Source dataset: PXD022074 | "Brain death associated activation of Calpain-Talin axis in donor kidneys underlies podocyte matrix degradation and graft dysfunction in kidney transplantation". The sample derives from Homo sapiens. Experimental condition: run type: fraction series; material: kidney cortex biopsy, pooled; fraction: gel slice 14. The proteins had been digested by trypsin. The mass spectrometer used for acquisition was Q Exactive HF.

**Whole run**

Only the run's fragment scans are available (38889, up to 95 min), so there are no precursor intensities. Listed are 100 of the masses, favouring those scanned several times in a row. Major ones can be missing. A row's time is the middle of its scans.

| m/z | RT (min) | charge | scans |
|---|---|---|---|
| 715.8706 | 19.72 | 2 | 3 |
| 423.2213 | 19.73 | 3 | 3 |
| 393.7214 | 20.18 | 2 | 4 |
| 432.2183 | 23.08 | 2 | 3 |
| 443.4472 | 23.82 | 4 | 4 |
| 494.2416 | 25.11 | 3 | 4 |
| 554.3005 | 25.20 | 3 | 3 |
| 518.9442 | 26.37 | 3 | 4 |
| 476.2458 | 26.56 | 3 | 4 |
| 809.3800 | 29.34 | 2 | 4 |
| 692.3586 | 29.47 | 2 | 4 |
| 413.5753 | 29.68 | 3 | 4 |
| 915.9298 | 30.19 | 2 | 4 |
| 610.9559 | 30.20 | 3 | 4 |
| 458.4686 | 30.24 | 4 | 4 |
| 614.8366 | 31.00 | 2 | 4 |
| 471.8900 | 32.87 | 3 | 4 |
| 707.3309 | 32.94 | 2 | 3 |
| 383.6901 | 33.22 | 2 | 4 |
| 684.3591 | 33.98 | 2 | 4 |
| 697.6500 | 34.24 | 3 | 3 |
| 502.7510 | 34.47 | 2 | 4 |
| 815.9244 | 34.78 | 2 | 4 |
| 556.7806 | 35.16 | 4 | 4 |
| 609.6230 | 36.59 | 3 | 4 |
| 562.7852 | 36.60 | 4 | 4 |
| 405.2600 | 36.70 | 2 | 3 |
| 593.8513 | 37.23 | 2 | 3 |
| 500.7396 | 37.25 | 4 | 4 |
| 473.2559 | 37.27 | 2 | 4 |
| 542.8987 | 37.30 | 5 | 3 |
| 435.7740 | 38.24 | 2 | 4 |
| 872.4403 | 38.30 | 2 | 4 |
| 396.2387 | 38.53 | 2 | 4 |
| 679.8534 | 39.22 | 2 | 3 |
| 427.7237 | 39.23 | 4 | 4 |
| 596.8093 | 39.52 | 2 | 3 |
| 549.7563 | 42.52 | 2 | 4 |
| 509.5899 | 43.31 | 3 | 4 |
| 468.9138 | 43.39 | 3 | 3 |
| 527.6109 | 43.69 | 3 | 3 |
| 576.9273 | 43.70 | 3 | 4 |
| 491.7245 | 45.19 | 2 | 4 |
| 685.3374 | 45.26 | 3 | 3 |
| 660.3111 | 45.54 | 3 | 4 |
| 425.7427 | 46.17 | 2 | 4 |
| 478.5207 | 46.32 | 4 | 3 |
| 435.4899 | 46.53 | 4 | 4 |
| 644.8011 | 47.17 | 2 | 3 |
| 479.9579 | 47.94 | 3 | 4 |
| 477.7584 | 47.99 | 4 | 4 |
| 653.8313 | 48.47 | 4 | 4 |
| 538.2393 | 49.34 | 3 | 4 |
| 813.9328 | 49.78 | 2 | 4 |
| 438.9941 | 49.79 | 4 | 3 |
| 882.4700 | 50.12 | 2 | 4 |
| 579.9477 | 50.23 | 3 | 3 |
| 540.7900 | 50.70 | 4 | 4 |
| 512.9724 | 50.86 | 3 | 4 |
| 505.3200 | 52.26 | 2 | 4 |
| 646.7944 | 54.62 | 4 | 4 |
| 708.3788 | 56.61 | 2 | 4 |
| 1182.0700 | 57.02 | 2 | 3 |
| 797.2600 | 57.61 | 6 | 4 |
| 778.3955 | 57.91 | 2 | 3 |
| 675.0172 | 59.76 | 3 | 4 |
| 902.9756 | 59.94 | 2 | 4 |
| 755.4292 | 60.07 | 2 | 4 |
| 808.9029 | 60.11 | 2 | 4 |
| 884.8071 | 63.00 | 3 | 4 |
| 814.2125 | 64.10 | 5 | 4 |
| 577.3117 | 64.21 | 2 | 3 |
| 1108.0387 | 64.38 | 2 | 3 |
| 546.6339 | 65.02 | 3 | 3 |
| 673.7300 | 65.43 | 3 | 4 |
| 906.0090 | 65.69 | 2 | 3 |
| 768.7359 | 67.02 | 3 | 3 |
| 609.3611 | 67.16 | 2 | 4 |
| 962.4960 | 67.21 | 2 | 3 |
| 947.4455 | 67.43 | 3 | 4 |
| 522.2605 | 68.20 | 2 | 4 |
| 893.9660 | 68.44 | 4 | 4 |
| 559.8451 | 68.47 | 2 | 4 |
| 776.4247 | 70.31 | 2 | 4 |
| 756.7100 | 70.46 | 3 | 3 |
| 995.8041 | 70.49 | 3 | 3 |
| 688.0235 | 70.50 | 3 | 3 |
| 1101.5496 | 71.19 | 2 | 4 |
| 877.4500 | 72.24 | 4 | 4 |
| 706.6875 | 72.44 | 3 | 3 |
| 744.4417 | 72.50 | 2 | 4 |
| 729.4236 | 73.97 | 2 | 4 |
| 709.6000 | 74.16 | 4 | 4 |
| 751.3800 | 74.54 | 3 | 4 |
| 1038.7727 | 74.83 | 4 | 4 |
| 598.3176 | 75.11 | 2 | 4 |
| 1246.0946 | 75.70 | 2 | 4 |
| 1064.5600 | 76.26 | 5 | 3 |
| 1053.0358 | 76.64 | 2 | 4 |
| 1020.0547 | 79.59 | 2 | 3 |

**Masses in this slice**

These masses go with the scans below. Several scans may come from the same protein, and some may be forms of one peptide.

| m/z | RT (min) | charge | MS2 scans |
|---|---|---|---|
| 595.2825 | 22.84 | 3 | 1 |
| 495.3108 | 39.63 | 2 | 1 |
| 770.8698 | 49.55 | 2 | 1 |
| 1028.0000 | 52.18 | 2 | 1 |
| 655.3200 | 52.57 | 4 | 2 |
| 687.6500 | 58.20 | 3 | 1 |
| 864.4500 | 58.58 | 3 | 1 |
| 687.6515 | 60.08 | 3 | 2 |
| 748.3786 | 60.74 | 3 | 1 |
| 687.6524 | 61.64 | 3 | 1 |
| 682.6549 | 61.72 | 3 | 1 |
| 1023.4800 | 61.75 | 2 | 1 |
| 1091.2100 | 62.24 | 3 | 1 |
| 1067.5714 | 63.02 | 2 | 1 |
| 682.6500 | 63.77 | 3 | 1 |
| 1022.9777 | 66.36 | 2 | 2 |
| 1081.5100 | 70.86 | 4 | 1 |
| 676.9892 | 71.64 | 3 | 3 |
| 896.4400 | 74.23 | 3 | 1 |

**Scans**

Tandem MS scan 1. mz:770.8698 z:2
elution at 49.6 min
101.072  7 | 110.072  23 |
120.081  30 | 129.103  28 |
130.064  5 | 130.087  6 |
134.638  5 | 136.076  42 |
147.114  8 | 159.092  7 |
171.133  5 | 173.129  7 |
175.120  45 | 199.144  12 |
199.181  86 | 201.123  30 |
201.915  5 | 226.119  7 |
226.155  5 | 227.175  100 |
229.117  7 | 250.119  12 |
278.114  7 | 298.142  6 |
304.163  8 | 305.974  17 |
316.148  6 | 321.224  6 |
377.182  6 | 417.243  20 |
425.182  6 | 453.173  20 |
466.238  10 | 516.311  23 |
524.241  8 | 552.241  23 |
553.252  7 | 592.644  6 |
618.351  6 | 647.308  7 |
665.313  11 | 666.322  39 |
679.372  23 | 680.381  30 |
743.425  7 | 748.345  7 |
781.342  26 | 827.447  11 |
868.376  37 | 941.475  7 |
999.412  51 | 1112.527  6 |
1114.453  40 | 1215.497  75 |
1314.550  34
Fragment ions:
y1 +R 175.120
y3 +QY 466.238
y5 +AE 666.322
y6 +D 781.342
y7 +S 868.376
y8 +M 999.412
y9 +D 1114.453
y10 +T 1215.497
y11 +V 1314.550
b2 +LL 227.175
a2 199.181
int(VT-28) 173.129
int(VT) 201.123
int(VTD-18) 298.142
int(VTD) 316.148
imm Q 101.072
imm Y 136.076
Top hit: LLVTDMSDAEQYR (0.99)
Protein: Histone acetyltransferase type B catalytic subunit (HAT1, O14929)

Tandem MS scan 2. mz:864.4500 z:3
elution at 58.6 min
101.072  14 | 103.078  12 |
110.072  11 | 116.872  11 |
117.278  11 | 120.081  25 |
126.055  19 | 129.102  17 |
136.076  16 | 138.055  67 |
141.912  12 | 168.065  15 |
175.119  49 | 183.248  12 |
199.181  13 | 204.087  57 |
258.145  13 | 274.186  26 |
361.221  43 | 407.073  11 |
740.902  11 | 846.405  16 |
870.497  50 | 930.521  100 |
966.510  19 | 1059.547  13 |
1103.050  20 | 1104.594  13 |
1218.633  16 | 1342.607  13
Fragment ions:
y1 +R 175.119
y2 +V 274.186
y7 870.497
y9 +SF 1104.594
y10 +N 1218.633
y16^2 966.510
y17^2 +W 1059.547
y18^2 +S 1103.050
b3 +SGL 258.145
imm Q 101.072
imm F 120.081
Top hit: SGLQSWEDIDKLNSFPKLEEVR selected as M+1 (0.90)
Protein: Tubulin-specific chaperone cofactor E-like protein (TBCEL, Q5QJ74)

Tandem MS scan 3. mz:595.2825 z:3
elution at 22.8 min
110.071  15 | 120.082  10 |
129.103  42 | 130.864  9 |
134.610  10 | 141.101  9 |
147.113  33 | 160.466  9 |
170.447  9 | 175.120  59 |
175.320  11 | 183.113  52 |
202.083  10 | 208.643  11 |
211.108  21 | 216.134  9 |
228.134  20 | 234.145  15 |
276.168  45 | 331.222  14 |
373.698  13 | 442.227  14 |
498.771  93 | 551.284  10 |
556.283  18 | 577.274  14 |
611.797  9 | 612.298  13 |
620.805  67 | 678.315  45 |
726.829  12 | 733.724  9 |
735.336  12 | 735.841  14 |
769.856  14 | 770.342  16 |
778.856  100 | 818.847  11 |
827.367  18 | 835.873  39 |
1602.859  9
Fragment ions:
y1 +R 175.120
y2 +R 331.222
y6^2 373.698
y7^2 +H 442.227
y8^2 +I 498.771
y9^2 +D 556.283
y10^2 +E 620.805
y11^2 +D 678.315
y12^2 +N 735.336
y13^2 +S 778.856
y14^2 +N 835.873
b2 +LN 228.134
y10-18^2 611.797
y10-17^2 612.298
y12-17^2 726.829
y13-18^2 769.856
y13-17^2 770.342
y14-17^2 827.367
b2-17 211.108
int(NS) 202.083
imm H 110.071
y12^2 M+1 735.841
Top hit: LNSNDEDIHTANERR (0.99)
Protein: Argininosuccinate lyase (ASL, P04424)

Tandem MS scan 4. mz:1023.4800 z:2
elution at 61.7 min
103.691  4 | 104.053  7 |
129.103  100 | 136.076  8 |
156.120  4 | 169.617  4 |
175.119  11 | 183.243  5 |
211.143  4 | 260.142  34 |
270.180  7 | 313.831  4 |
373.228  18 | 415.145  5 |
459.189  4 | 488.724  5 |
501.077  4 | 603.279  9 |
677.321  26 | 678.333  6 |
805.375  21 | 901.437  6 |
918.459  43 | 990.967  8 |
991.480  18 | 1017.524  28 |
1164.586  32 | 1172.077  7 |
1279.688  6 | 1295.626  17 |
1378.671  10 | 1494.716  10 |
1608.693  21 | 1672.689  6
Fragment ions:
y1 +R 175.119
y5 677.321
y6 +Q 805.375
y7 +L 918.459
y8 +V 1017.524
y9 +F 1164.586
y10 +M 1295.626
b2 +MK 260.142
b3 +I 373.228
b5 +DD 603.279
y7-17 901.437
y11-64 1378.671
imm M 104.053
Top hit: MKIDDM[Oxidation]MFVLQGQWMR selected as M+1 (0.90); or MKIDDMM[Oxidation]FVLQGQWMR selected as M+1 (0.10)
The fragments leave the site open.
Protein: Cytochrome b-c1 complex subunit 1, mitochondrial (UQCRC1, P31930)

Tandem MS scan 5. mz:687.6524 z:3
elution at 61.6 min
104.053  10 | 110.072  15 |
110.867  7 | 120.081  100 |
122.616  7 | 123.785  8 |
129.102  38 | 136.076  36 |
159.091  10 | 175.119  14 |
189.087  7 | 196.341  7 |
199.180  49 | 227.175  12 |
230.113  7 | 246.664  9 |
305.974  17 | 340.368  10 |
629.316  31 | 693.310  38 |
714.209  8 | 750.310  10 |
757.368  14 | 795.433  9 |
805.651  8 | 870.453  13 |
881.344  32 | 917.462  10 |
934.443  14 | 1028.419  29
Fragment ions:
y1 +R 175.119
y5 693.310
y7 +LQ 934.443
b6 750.310
b7 +M 881.344
b8 +F 1028.419
y5-64 629.316
y6-64 757.368
y7-64 870.453
imm M 104.053
imm F 120.081
imm W 159.091
Top hit: MKIDDM[Oxidation]MFVLQGQWM[Oxidation]R (0.45); or M[Oxidation]KIDDMMFVLQGQWM[Oxidation]R (0.40); or another sequence or form (0.15)
The fragments leave the site open.
Protein: Cytochrome b-c1 complex subunit 1, mitochondrial (UQCRC1, P31930)

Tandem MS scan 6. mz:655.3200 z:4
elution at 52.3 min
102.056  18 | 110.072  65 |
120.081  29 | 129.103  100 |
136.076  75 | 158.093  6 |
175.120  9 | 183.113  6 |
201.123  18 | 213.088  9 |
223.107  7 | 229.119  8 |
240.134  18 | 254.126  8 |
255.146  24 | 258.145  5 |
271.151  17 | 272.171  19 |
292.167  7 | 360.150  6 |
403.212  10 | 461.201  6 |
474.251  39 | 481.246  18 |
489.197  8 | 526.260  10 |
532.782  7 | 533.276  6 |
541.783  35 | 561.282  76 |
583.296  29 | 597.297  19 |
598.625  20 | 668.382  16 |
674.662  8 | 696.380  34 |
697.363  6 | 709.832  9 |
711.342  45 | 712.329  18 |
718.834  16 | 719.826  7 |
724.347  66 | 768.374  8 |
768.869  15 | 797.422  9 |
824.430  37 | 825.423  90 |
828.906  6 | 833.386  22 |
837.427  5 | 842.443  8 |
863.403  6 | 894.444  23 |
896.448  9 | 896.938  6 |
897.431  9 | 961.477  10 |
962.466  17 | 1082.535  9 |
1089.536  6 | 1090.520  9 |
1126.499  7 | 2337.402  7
Fragment ions:
y1 +R 175.120
y4 +YST 526.260
y5 +A 597.297
y6 +N 711.342
y7 +L 824.430
y8 +H 961.477
y8^2 481.246
y10 +GA 1089.536
y13^2 +ESM 718.834
y14^2 +V 768.374
y16^2 +KE 896.938
b2 +NR 271.151
b6 583.296
b7 +L 696.380
b8 +E 825.423
b10^2 +KE 541.783
b16^2 828.906
b17^2 +H 897.431
b17^3 598.625
y1-17 158.093
y13-18^2 709.832
b2-17 254.126
b10-18^2 532.782
b10-17^2 533.276
a7 668.382
a8 797.422
int(EV-28) 201.123
int(EV) 229.119
int(EK-18) 240.134
int(EK) 258.145
imm E 102.056
imm H 110.072
imm Y 136.076
y14^2 M+1 768.869
Top hit: NRPGSALEKEVESMGAHLNAYSTR selected as M+1 (0.90)
Protein: Cytochrome b-c1 complex subunit 1, mitochondrial (UQCRC1, P31930)

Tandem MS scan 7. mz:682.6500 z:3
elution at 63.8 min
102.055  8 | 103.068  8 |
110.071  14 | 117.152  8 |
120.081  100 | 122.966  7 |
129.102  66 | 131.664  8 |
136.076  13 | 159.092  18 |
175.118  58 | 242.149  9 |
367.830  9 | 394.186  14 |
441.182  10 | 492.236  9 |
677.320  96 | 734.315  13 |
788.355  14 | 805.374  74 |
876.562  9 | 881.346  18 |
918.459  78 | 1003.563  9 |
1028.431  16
Fragment ions:
y1 +R 175.118
y3 +WM 492.236
y5 +GQ 677.320
y6 +Q 805.374
y7 +L 918.459
b6 734.315
b7 +M[Oxidation] 881.346
b7^2 441.182
b8 +F 1028.431
y6-17 788.355
int(LQ) 242.149
imm F 120.081
imm W 159.092
Top hit: MKIDDMM[Oxidation]FVLQGQWMR selected as M+1 (0.85); or MKIDDM[Oxidation]MFVLQGQWMR selected as M+1 (0.05); or M[Oxidation]KIDDMMFVLQGQWMR selected as M+1 (0.05)
The fragments leave the site open.
Protein: Cytochrome b-c1 complex subunit 1, mitochondrial (UQCRC1, P31930)

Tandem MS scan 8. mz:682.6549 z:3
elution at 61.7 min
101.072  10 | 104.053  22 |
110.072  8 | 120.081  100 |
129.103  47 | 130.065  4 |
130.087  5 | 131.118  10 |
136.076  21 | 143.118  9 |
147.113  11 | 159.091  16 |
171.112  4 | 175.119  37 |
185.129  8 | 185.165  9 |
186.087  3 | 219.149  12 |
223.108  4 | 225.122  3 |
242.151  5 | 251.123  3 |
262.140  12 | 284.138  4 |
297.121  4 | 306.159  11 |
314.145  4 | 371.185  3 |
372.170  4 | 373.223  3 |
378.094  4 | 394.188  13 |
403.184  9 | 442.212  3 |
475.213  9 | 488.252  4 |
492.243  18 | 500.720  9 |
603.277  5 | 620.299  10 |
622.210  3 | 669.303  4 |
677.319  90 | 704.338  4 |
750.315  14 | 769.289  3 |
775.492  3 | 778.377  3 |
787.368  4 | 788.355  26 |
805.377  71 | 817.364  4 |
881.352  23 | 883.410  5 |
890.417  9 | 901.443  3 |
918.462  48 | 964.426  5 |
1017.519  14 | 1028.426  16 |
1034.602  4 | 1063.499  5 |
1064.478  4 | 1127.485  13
Fragment ions:
y1 +R 175.119
y2 +M 306.159
y3 +W 492.243
y4 +Q 620.299
y5 +G 677.319
y6 +Q 805.377
y7 +L 918.462
y8 +V 1017.519
b3 +MKI 373.223
b4 +D 488.252
b5 +D 603.277
b6 +M[Oxidation] 750.315
b7 +M 881.352
b8 +F 1028.426
b9 +V 1127.485
y3-17 475.213
y6-17 788.355
y7-17 901.443
b8-64 964.426
b9-64 1063.499
b12-18^2 704.338
int(QG) 186.087
int(LQ) 242.151
int(QGQ) 314.145
int(DDM[Oxidation]) 378.094
imm Q 101.072
imm M 104.053
imm F 120.081
imm W 159.091
Top hit: MKIDDM[Oxidation]MFVLQGQWMR selected as M+1 (0.95)
Protein: Cytochrome b-c1 complex subunit 1, mitochondrial (UQCRC1, P31930)

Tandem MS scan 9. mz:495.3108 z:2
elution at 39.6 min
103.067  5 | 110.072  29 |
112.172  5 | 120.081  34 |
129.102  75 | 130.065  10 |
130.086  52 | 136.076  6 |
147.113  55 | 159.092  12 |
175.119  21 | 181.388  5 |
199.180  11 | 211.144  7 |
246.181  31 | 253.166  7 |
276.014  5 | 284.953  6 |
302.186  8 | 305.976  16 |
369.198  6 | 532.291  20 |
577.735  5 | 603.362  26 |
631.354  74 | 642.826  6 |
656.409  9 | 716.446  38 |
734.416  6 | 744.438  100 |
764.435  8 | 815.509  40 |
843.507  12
Fragment ions:
y1 +K 147.113
y2 +V 246.181
b4 532.291
b5 +V 631.354
b6 +L 744.438
b7 +V 843.507
y1-18 129.102
y1-17 130.086
b2-17 253.166
a5 603.362
a6 716.446
a7 815.509
imm F 120.081
Top hit: LRDFVLVK (0.75); or another sequence or form (0.25)
Protein: Histone acetyltransferase type B catalytic subunit (HAT1, O14929), if the peptide is right

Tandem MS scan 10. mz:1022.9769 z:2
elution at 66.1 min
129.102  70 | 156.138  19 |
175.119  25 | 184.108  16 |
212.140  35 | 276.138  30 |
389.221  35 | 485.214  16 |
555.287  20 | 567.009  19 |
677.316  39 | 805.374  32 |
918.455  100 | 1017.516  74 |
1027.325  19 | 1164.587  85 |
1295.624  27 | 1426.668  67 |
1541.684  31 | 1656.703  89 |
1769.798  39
Fragment ions:
y1 +R 175.119
y5 677.316
y6 +Q 805.374
y7 +L 918.455
y8 +V 1017.516
y9 +F 1164.587
y10 +M 1295.624
y11 +M 1426.668
y12 +D 1541.684
y13 +D 1656.703
y14 +I 1769.798
b2 +M[Oxidation]K 276.138
b3 +I 389.221
Top hit: M[Oxidation]KIDDMMFVLQGQWMR (0.99)
Protein: Cytochrome b-c1 complex subunit 1, mitochondrial (UQCRC1, P31930)

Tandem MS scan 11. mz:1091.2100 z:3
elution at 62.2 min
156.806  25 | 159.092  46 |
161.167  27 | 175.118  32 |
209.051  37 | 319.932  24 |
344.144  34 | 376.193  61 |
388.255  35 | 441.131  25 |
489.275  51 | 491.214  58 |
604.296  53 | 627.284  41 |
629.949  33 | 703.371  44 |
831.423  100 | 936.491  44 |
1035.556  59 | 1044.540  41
Fragment ions: no assignments
Top hit: no peptide assigned

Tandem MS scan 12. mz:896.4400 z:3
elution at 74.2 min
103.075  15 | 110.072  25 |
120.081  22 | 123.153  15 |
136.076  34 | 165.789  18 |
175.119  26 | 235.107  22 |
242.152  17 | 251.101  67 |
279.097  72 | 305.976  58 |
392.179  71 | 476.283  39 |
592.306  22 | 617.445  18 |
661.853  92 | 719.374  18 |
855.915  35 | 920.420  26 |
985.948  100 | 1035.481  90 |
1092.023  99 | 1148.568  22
Fragment ions:
y1 +R 175.119
y4 +TVT 476.283
y11^2 661.853
y12^2 +D 719.374
y15^2 +GTD 855.915
y16^2 +E 920.420
y17^2 +M 985.948
y18^2 +V 1035.481
y19^2 +L 1092.023
y20^2 +L 1148.568
b2 +DY 279.097
b3 +L 392.179
a2 251.101
imm Y 136.076
Top hit: DYLLLVMEGTDDGRLLEYDTVTR (0.90)
Protein: Adipocyte plasma membrane-associated protein (APMAP, Q9HDC9)

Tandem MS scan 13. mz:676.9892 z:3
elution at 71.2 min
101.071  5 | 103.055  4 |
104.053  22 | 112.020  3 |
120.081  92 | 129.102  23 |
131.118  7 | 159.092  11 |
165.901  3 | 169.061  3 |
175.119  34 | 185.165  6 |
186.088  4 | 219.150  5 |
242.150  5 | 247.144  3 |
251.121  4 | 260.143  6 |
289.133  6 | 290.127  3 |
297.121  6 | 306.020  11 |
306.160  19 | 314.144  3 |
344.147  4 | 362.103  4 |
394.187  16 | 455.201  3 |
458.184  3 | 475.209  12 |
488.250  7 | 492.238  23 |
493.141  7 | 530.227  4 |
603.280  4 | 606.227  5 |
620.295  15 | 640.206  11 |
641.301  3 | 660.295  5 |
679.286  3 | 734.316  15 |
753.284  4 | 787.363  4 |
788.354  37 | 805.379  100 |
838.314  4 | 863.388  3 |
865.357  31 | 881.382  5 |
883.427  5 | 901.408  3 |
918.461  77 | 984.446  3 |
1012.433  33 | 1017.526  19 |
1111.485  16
Relative to scan 10, the neutral mass is about 15.99 Da lighter. The peaks in common include that scan's y1, y6, y7 and y8. Moved by the same mass: scan 10's b2 to 260.143.
Fragment ions:
y1 +R 175.119
y2 +M 306.160
y3 +W 492.238
y4 +Q 620.295
y6 +QG 805.379
y7 +L 918.461
y8 +V 1017.526
b2 +MK 260.143
b4 +ID 488.250
b5 +D 603.280
b6 +M 734.316
b7 +M 865.357
b8 +F 1012.433
b9 +V 1111.485
y2-17 289.133
y3-17 475.209
y5-17 660.295
y6-17 788.354
int(QG) 186.088
int(FV-28) 219.150
int(LQ) 242.150
int(FV) 247.144
int(QGQ) 314.144
int(IDD) 344.147
int(DDM) 362.103
int(DDMM) 493.141
imm Q 101.071
imm M 104.053
imm F 120.081
imm W 159.092
Top hit: MKIDDMMFVLQGQWMR (0.99)
Protein: Cytochrome b-c1 complex subunit 1, mitochondrial (UQCRC1, P31930)

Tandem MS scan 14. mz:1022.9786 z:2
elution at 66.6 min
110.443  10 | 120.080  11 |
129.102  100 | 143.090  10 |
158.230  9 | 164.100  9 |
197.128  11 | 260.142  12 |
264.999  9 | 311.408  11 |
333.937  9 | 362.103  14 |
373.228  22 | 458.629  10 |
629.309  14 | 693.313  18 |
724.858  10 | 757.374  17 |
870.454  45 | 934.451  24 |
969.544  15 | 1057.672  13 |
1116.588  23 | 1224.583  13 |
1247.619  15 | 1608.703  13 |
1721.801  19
Fragment ions:
y5 693.313
y7 +LQ 934.451
b2 +MK 260.142
b3 +I 373.228
b10 1224.583
y6-64 757.374
y7-64 870.454
y9-64 1116.588
y14-64 1721.801
int(DDM) 362.103
imm F 120.080
Top hit: MKIDDMMFVLQGQWM[Oxidation]R (0.90)
Protein: Cytochrome b-c1 complex subunit 1, mitochondrial (UQCRC1, P31930)

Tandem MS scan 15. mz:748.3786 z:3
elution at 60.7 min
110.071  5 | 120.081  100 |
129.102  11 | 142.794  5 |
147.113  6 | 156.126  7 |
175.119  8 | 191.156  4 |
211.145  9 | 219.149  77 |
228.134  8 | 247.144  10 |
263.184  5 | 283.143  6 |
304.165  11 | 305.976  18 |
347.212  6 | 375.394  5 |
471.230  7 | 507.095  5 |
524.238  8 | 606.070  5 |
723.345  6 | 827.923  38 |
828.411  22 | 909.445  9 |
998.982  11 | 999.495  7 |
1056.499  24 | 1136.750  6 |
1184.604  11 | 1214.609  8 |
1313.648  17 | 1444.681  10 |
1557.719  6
Fragment ions:
y1 +R 175.119
y4 +AYD 524.238
y8 909.445
y9 +F 1056.499
y10 +K 1184.604
y11 +E 1313.648
y12 +M 1444.681
y14^2 +PI 827.923
y18^2 998.982
b2 +FV 247.144
b3 +G 304.165
a2 219.149
int(PI) 211.145
int(VGA) 228.134
int(PIME) 471.230
imm F 120.081
Top hit: FVGAVDPIMEKFNASIAYDR (0.99)
Protein: Argininosuccinate lyase (ASL, P04424)

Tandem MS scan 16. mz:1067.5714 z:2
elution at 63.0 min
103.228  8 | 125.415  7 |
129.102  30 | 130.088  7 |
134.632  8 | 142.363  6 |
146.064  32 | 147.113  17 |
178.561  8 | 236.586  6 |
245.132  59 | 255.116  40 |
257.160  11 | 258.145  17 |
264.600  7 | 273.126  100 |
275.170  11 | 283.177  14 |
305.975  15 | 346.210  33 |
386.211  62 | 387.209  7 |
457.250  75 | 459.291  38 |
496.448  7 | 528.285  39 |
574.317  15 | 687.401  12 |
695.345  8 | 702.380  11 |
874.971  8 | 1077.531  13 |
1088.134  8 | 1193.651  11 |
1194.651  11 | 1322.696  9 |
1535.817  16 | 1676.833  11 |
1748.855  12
Fragment ions:
y1 +K 147.113
y2 +Q 275.170
y3 +A 346.210
y4 +L 459.291
y5 +D 574.317
y6 +L 687.401
y10 1193.651
y11 +E 1322.696
y14 +GGV 1535.817
y17^2 +AAA 874.971
b2 +[Delta:H(2)C(2)]-M[Oxidation]V 273.126
b3 +L 386.211
b4 +A 457.250
b5 +A 528.285
y1-18 129.102
y1-17 130.088
y2-18 257.160
y2-17 258.145
y12-18^2 702.380
b2-18 255.116
b8-18 695.345
a1 146.064
a2 245.132
y10 M+1 1194.651
Top hit: [Delta:H(2)C(2)]-M[Oxidation]VLAAAGGVEHQQLLDLAQK (0.90)
Protein: Cytochrome b-c1 complex subunit 1, mitochondrial (UQCRC1, P31930)

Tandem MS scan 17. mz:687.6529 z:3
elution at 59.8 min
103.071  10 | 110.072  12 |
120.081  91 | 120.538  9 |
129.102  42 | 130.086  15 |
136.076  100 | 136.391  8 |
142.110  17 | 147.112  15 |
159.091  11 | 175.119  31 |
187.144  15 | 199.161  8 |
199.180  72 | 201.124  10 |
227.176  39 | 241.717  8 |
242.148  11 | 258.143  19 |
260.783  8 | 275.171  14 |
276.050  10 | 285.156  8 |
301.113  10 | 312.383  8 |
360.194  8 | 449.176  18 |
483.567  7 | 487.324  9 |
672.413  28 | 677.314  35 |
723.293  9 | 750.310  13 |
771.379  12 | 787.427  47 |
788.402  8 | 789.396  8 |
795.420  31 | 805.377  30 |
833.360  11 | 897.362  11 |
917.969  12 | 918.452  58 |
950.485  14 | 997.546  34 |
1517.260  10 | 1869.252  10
Relative to scan 10, this peptide measures about 16.00 Da heavier. Shared peaks include that scan's y1, y5, y6 and y7.
Fragment ions:
y1 +R 175.119
y5 677.314
y6 +Q 805.377
y7 +L 918.452
b6 750.310
b7 +M[Oxidation] 897.362
b7^2 449.176
imm F 120.081
imm W 159.091
Top hit: MKIDDM[Oxidation]M[Oxidation]FVLQGQWMR (0.50); or M[Oxidation]KIDDMM[Oxidation]FVLQGQWMR (0.35)
The fragments leave the site open.
Protein: Cytochrome b-c1 complex subunit 1, mitochondrial (UQCRC1, P31930)

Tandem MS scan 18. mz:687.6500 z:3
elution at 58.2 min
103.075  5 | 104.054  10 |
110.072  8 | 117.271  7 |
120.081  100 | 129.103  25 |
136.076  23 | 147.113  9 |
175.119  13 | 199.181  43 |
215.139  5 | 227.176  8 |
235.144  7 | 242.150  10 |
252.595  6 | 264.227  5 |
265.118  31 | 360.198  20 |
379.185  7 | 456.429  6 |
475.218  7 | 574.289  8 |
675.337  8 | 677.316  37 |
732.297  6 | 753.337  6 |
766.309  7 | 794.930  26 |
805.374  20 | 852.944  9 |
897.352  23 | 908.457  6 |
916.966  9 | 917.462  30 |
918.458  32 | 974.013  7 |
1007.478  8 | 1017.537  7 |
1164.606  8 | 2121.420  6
Compared with scan 10, the neutral mass is about 15.99 Da heavier. Shared peaks include that scan's y1, y5, y6, y7, y8 and y9.
Fragment ions:
y1 +R 175.119
y5 677.316
y6 +Q 805.374
y7 +L 918.458
y8 +V 1017.537
y9 +F 1164.606
b6 766.309
b7 +M 897.352
y3-17 475.218
y9-17^2 574.289
int(LQ) 242.150
imm M 104.054
imm F 120.081
Top hit: M[Oxidation]KIDDM[Oxidation]MFVLQGQWMR (0.70); or M[Oxidation]KIDDMM[Oxidation]FVLQGQWMR (0.10); or MKIDDM[Oxidation]M[Oxidation]FVLQGQWMR (0.05)
The fragments leave the site open.
Protein: Cytochrome b-c1 complex subunit 1, mitochondrial (UQCRC1, P31930)

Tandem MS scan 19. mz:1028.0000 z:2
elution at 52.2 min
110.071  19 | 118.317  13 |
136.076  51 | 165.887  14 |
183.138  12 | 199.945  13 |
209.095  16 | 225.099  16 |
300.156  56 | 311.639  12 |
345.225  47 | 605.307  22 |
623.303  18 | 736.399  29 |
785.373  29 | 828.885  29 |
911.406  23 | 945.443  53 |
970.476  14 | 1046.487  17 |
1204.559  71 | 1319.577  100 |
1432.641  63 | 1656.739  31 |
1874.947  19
Fragment ions:
y3 +IGR 345.225
y8 945.443
y9 +T 1046.487
y11 +GT 1204.559
y12 +D 1319.577
y14^2 +HL 785.373
y15 +S 1656.739
y15^2 828.885
y18^2 +ALV 970.476
b3 +N[Deamidated]AL 300.156
b6 +VSH 623.303
b7 +L 736.399
b6-18 605.307
int(SH) 225.099
imm H 110.071
Top hit: N[Deamidated]ALVSHLDGTTPVC[Carbamidomethyl]EDIGR (0.99)
Protein: Cytochrome b-c1 complex subunit 1, mitochondrial (UQCRC1, P31930)

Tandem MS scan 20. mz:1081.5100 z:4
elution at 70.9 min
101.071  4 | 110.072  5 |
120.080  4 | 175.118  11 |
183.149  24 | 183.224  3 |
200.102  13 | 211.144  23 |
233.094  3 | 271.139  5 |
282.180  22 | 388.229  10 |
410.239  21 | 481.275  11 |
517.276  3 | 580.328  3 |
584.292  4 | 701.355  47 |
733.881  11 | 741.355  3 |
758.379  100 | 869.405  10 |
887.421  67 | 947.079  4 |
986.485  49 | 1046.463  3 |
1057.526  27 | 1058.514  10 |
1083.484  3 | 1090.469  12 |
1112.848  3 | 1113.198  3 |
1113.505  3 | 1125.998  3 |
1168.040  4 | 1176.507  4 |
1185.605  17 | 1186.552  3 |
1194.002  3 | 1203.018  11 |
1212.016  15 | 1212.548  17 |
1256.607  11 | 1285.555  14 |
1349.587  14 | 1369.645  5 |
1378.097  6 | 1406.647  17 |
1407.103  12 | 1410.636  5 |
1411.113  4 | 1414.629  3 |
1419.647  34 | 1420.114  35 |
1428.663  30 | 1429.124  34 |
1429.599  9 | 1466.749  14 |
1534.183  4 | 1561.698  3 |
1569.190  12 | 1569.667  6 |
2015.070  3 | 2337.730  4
Fragment ions:
y1 +R 175.118
y3 +NV 388.229
y4 +E 517.276
y6 +PS 701.355
y7 +G 758.379
y8 +E 887.421
y9 +V 986.485
y10 +A 1057.526
y11 +Q 1185.605
y12 +A 1256.607
y14 +PL 1466.749
y14^2 733.881
b18^2 1090.469
b19^2 +A 1125.998
b20^2 +T 1176.507
b22^2 +AF 1285.555
b23^2 +Q 1349.587
b24^2 +G 1378.097
b25^2 +T 1428.663
b30^3 1112.848
y7-17 741.355
y8-18 869.405
y11-18^2 584.292
b21-18^2 1203.018
b25-18^2 1419.647
b25-17^2 1420.114
a2 233.094
int(PL-28) 183.149
int(AQ) 200.102
int(PL) 211.144
int(AQA) 271.139
int(PLA) 282.180
int(PLAQ) 410.239
int(PLAQA) 481.275
imm Q 101.071
imm H 110.072
imm F 120.080
Top hit: EMQENDASMRDVVFNYLHATAFQGTPLAQAVEGPSENVR selected as M+1 (0.70); or EMQENDASMRDVVFNYLHATAFQ[Deamidated]GTPLAQAVEGPSENVR (0.15); or another sequence or form (0.15)
The 1 Da shift has two readings: isotope or deamidation.
Protein: Cytochrome b-c1 complex subunit 1, mitochondrial (UQCRC1, P31930)

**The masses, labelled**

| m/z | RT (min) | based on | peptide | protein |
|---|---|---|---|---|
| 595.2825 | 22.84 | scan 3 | LNSNDEDIHTANERR | ASL |
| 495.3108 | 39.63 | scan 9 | LRDFVLVK (uncertain) | HAT1, if the peptide is right |
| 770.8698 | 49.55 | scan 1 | LLVTDMSDAEQYR | HAT1 |
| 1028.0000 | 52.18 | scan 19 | N[Deamidated]ALVSHLDGTTPVC[Carbamidomethyl]EDIGR | UQCRC1 |
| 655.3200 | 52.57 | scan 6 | NRPGSALEKEVESMGAHLNAYSTR selected as M+1 | UQCRC1 |
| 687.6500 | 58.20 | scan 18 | M[Oxidation]KIDDM[Oxidation]MFVLQGQWMR (site uncertain) | UQCRC1 |
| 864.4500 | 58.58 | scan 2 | SGLQSWEDIDKLNSFPKLEEVR selected as M+1 | TBCEL |
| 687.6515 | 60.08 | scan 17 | MKIDDM[Oxidation]M[Oxidation]FVLQGQWMR (site uncertain) | UQCRC1 |
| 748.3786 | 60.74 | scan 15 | FVGAVDPIMEKFNASIAYDR | ASL |
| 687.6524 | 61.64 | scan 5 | MKIDDM[Oxidation]MFVLQGQWM[Oxidation]R (site uncertain) | UQCRC1 |
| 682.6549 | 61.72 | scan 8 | MKIDDM[Oxidation]MFVLQGQWMR selected as M+1 | UQCRC1 |
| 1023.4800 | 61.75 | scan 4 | MKIDDM[Oxidation]MFVLQGQWMR selected as M+1 (site uncertain) | UQCRC1 |
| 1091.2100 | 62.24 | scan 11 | no label | - |
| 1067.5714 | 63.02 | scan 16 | [Delta:H(2)C(2)]-M[Oxidation]VLAAAGGVEHQQLLDLAQK | UQCRC1 |
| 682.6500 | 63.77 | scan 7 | MKIDDMM[Oxidation]FVLQGQWMR selected as M+1 (site uncertain) | UQCRC1 |
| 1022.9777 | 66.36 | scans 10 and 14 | M[Oxidation]KIDDMMFVLQGQWMR | UQCRC1 |
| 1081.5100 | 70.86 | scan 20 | EMQENDASMRDVVFNYLHATAFQGTPLAQAVEGPSENVR selected as M+1 (uncertain) | UQCRC1 |
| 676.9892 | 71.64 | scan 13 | MKIDDMMFVLQGQWMR | UQCRC1 |
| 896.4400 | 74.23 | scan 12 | DYLLLVMEGTDDGRLLEYDTVTR | APMAP |

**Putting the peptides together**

- Scans 3 and 15: 2 peptides of Argininosuccinate lyase (ASL, P04424). These scans cover residues 13-32 and 81-95 of its 464 residues.
- Scans 4, 5, 6, 7, 8, 10, 13, 14, 16, 17, 18, 19 and 20: 5 peptides of Cytochrome b-c1 complex subunit 1, mitochondrial (UQCRC1, P31930). These scans cover residues 103-126, 171-209, 229-248, 363-378 and 397-415 of its 480 residues.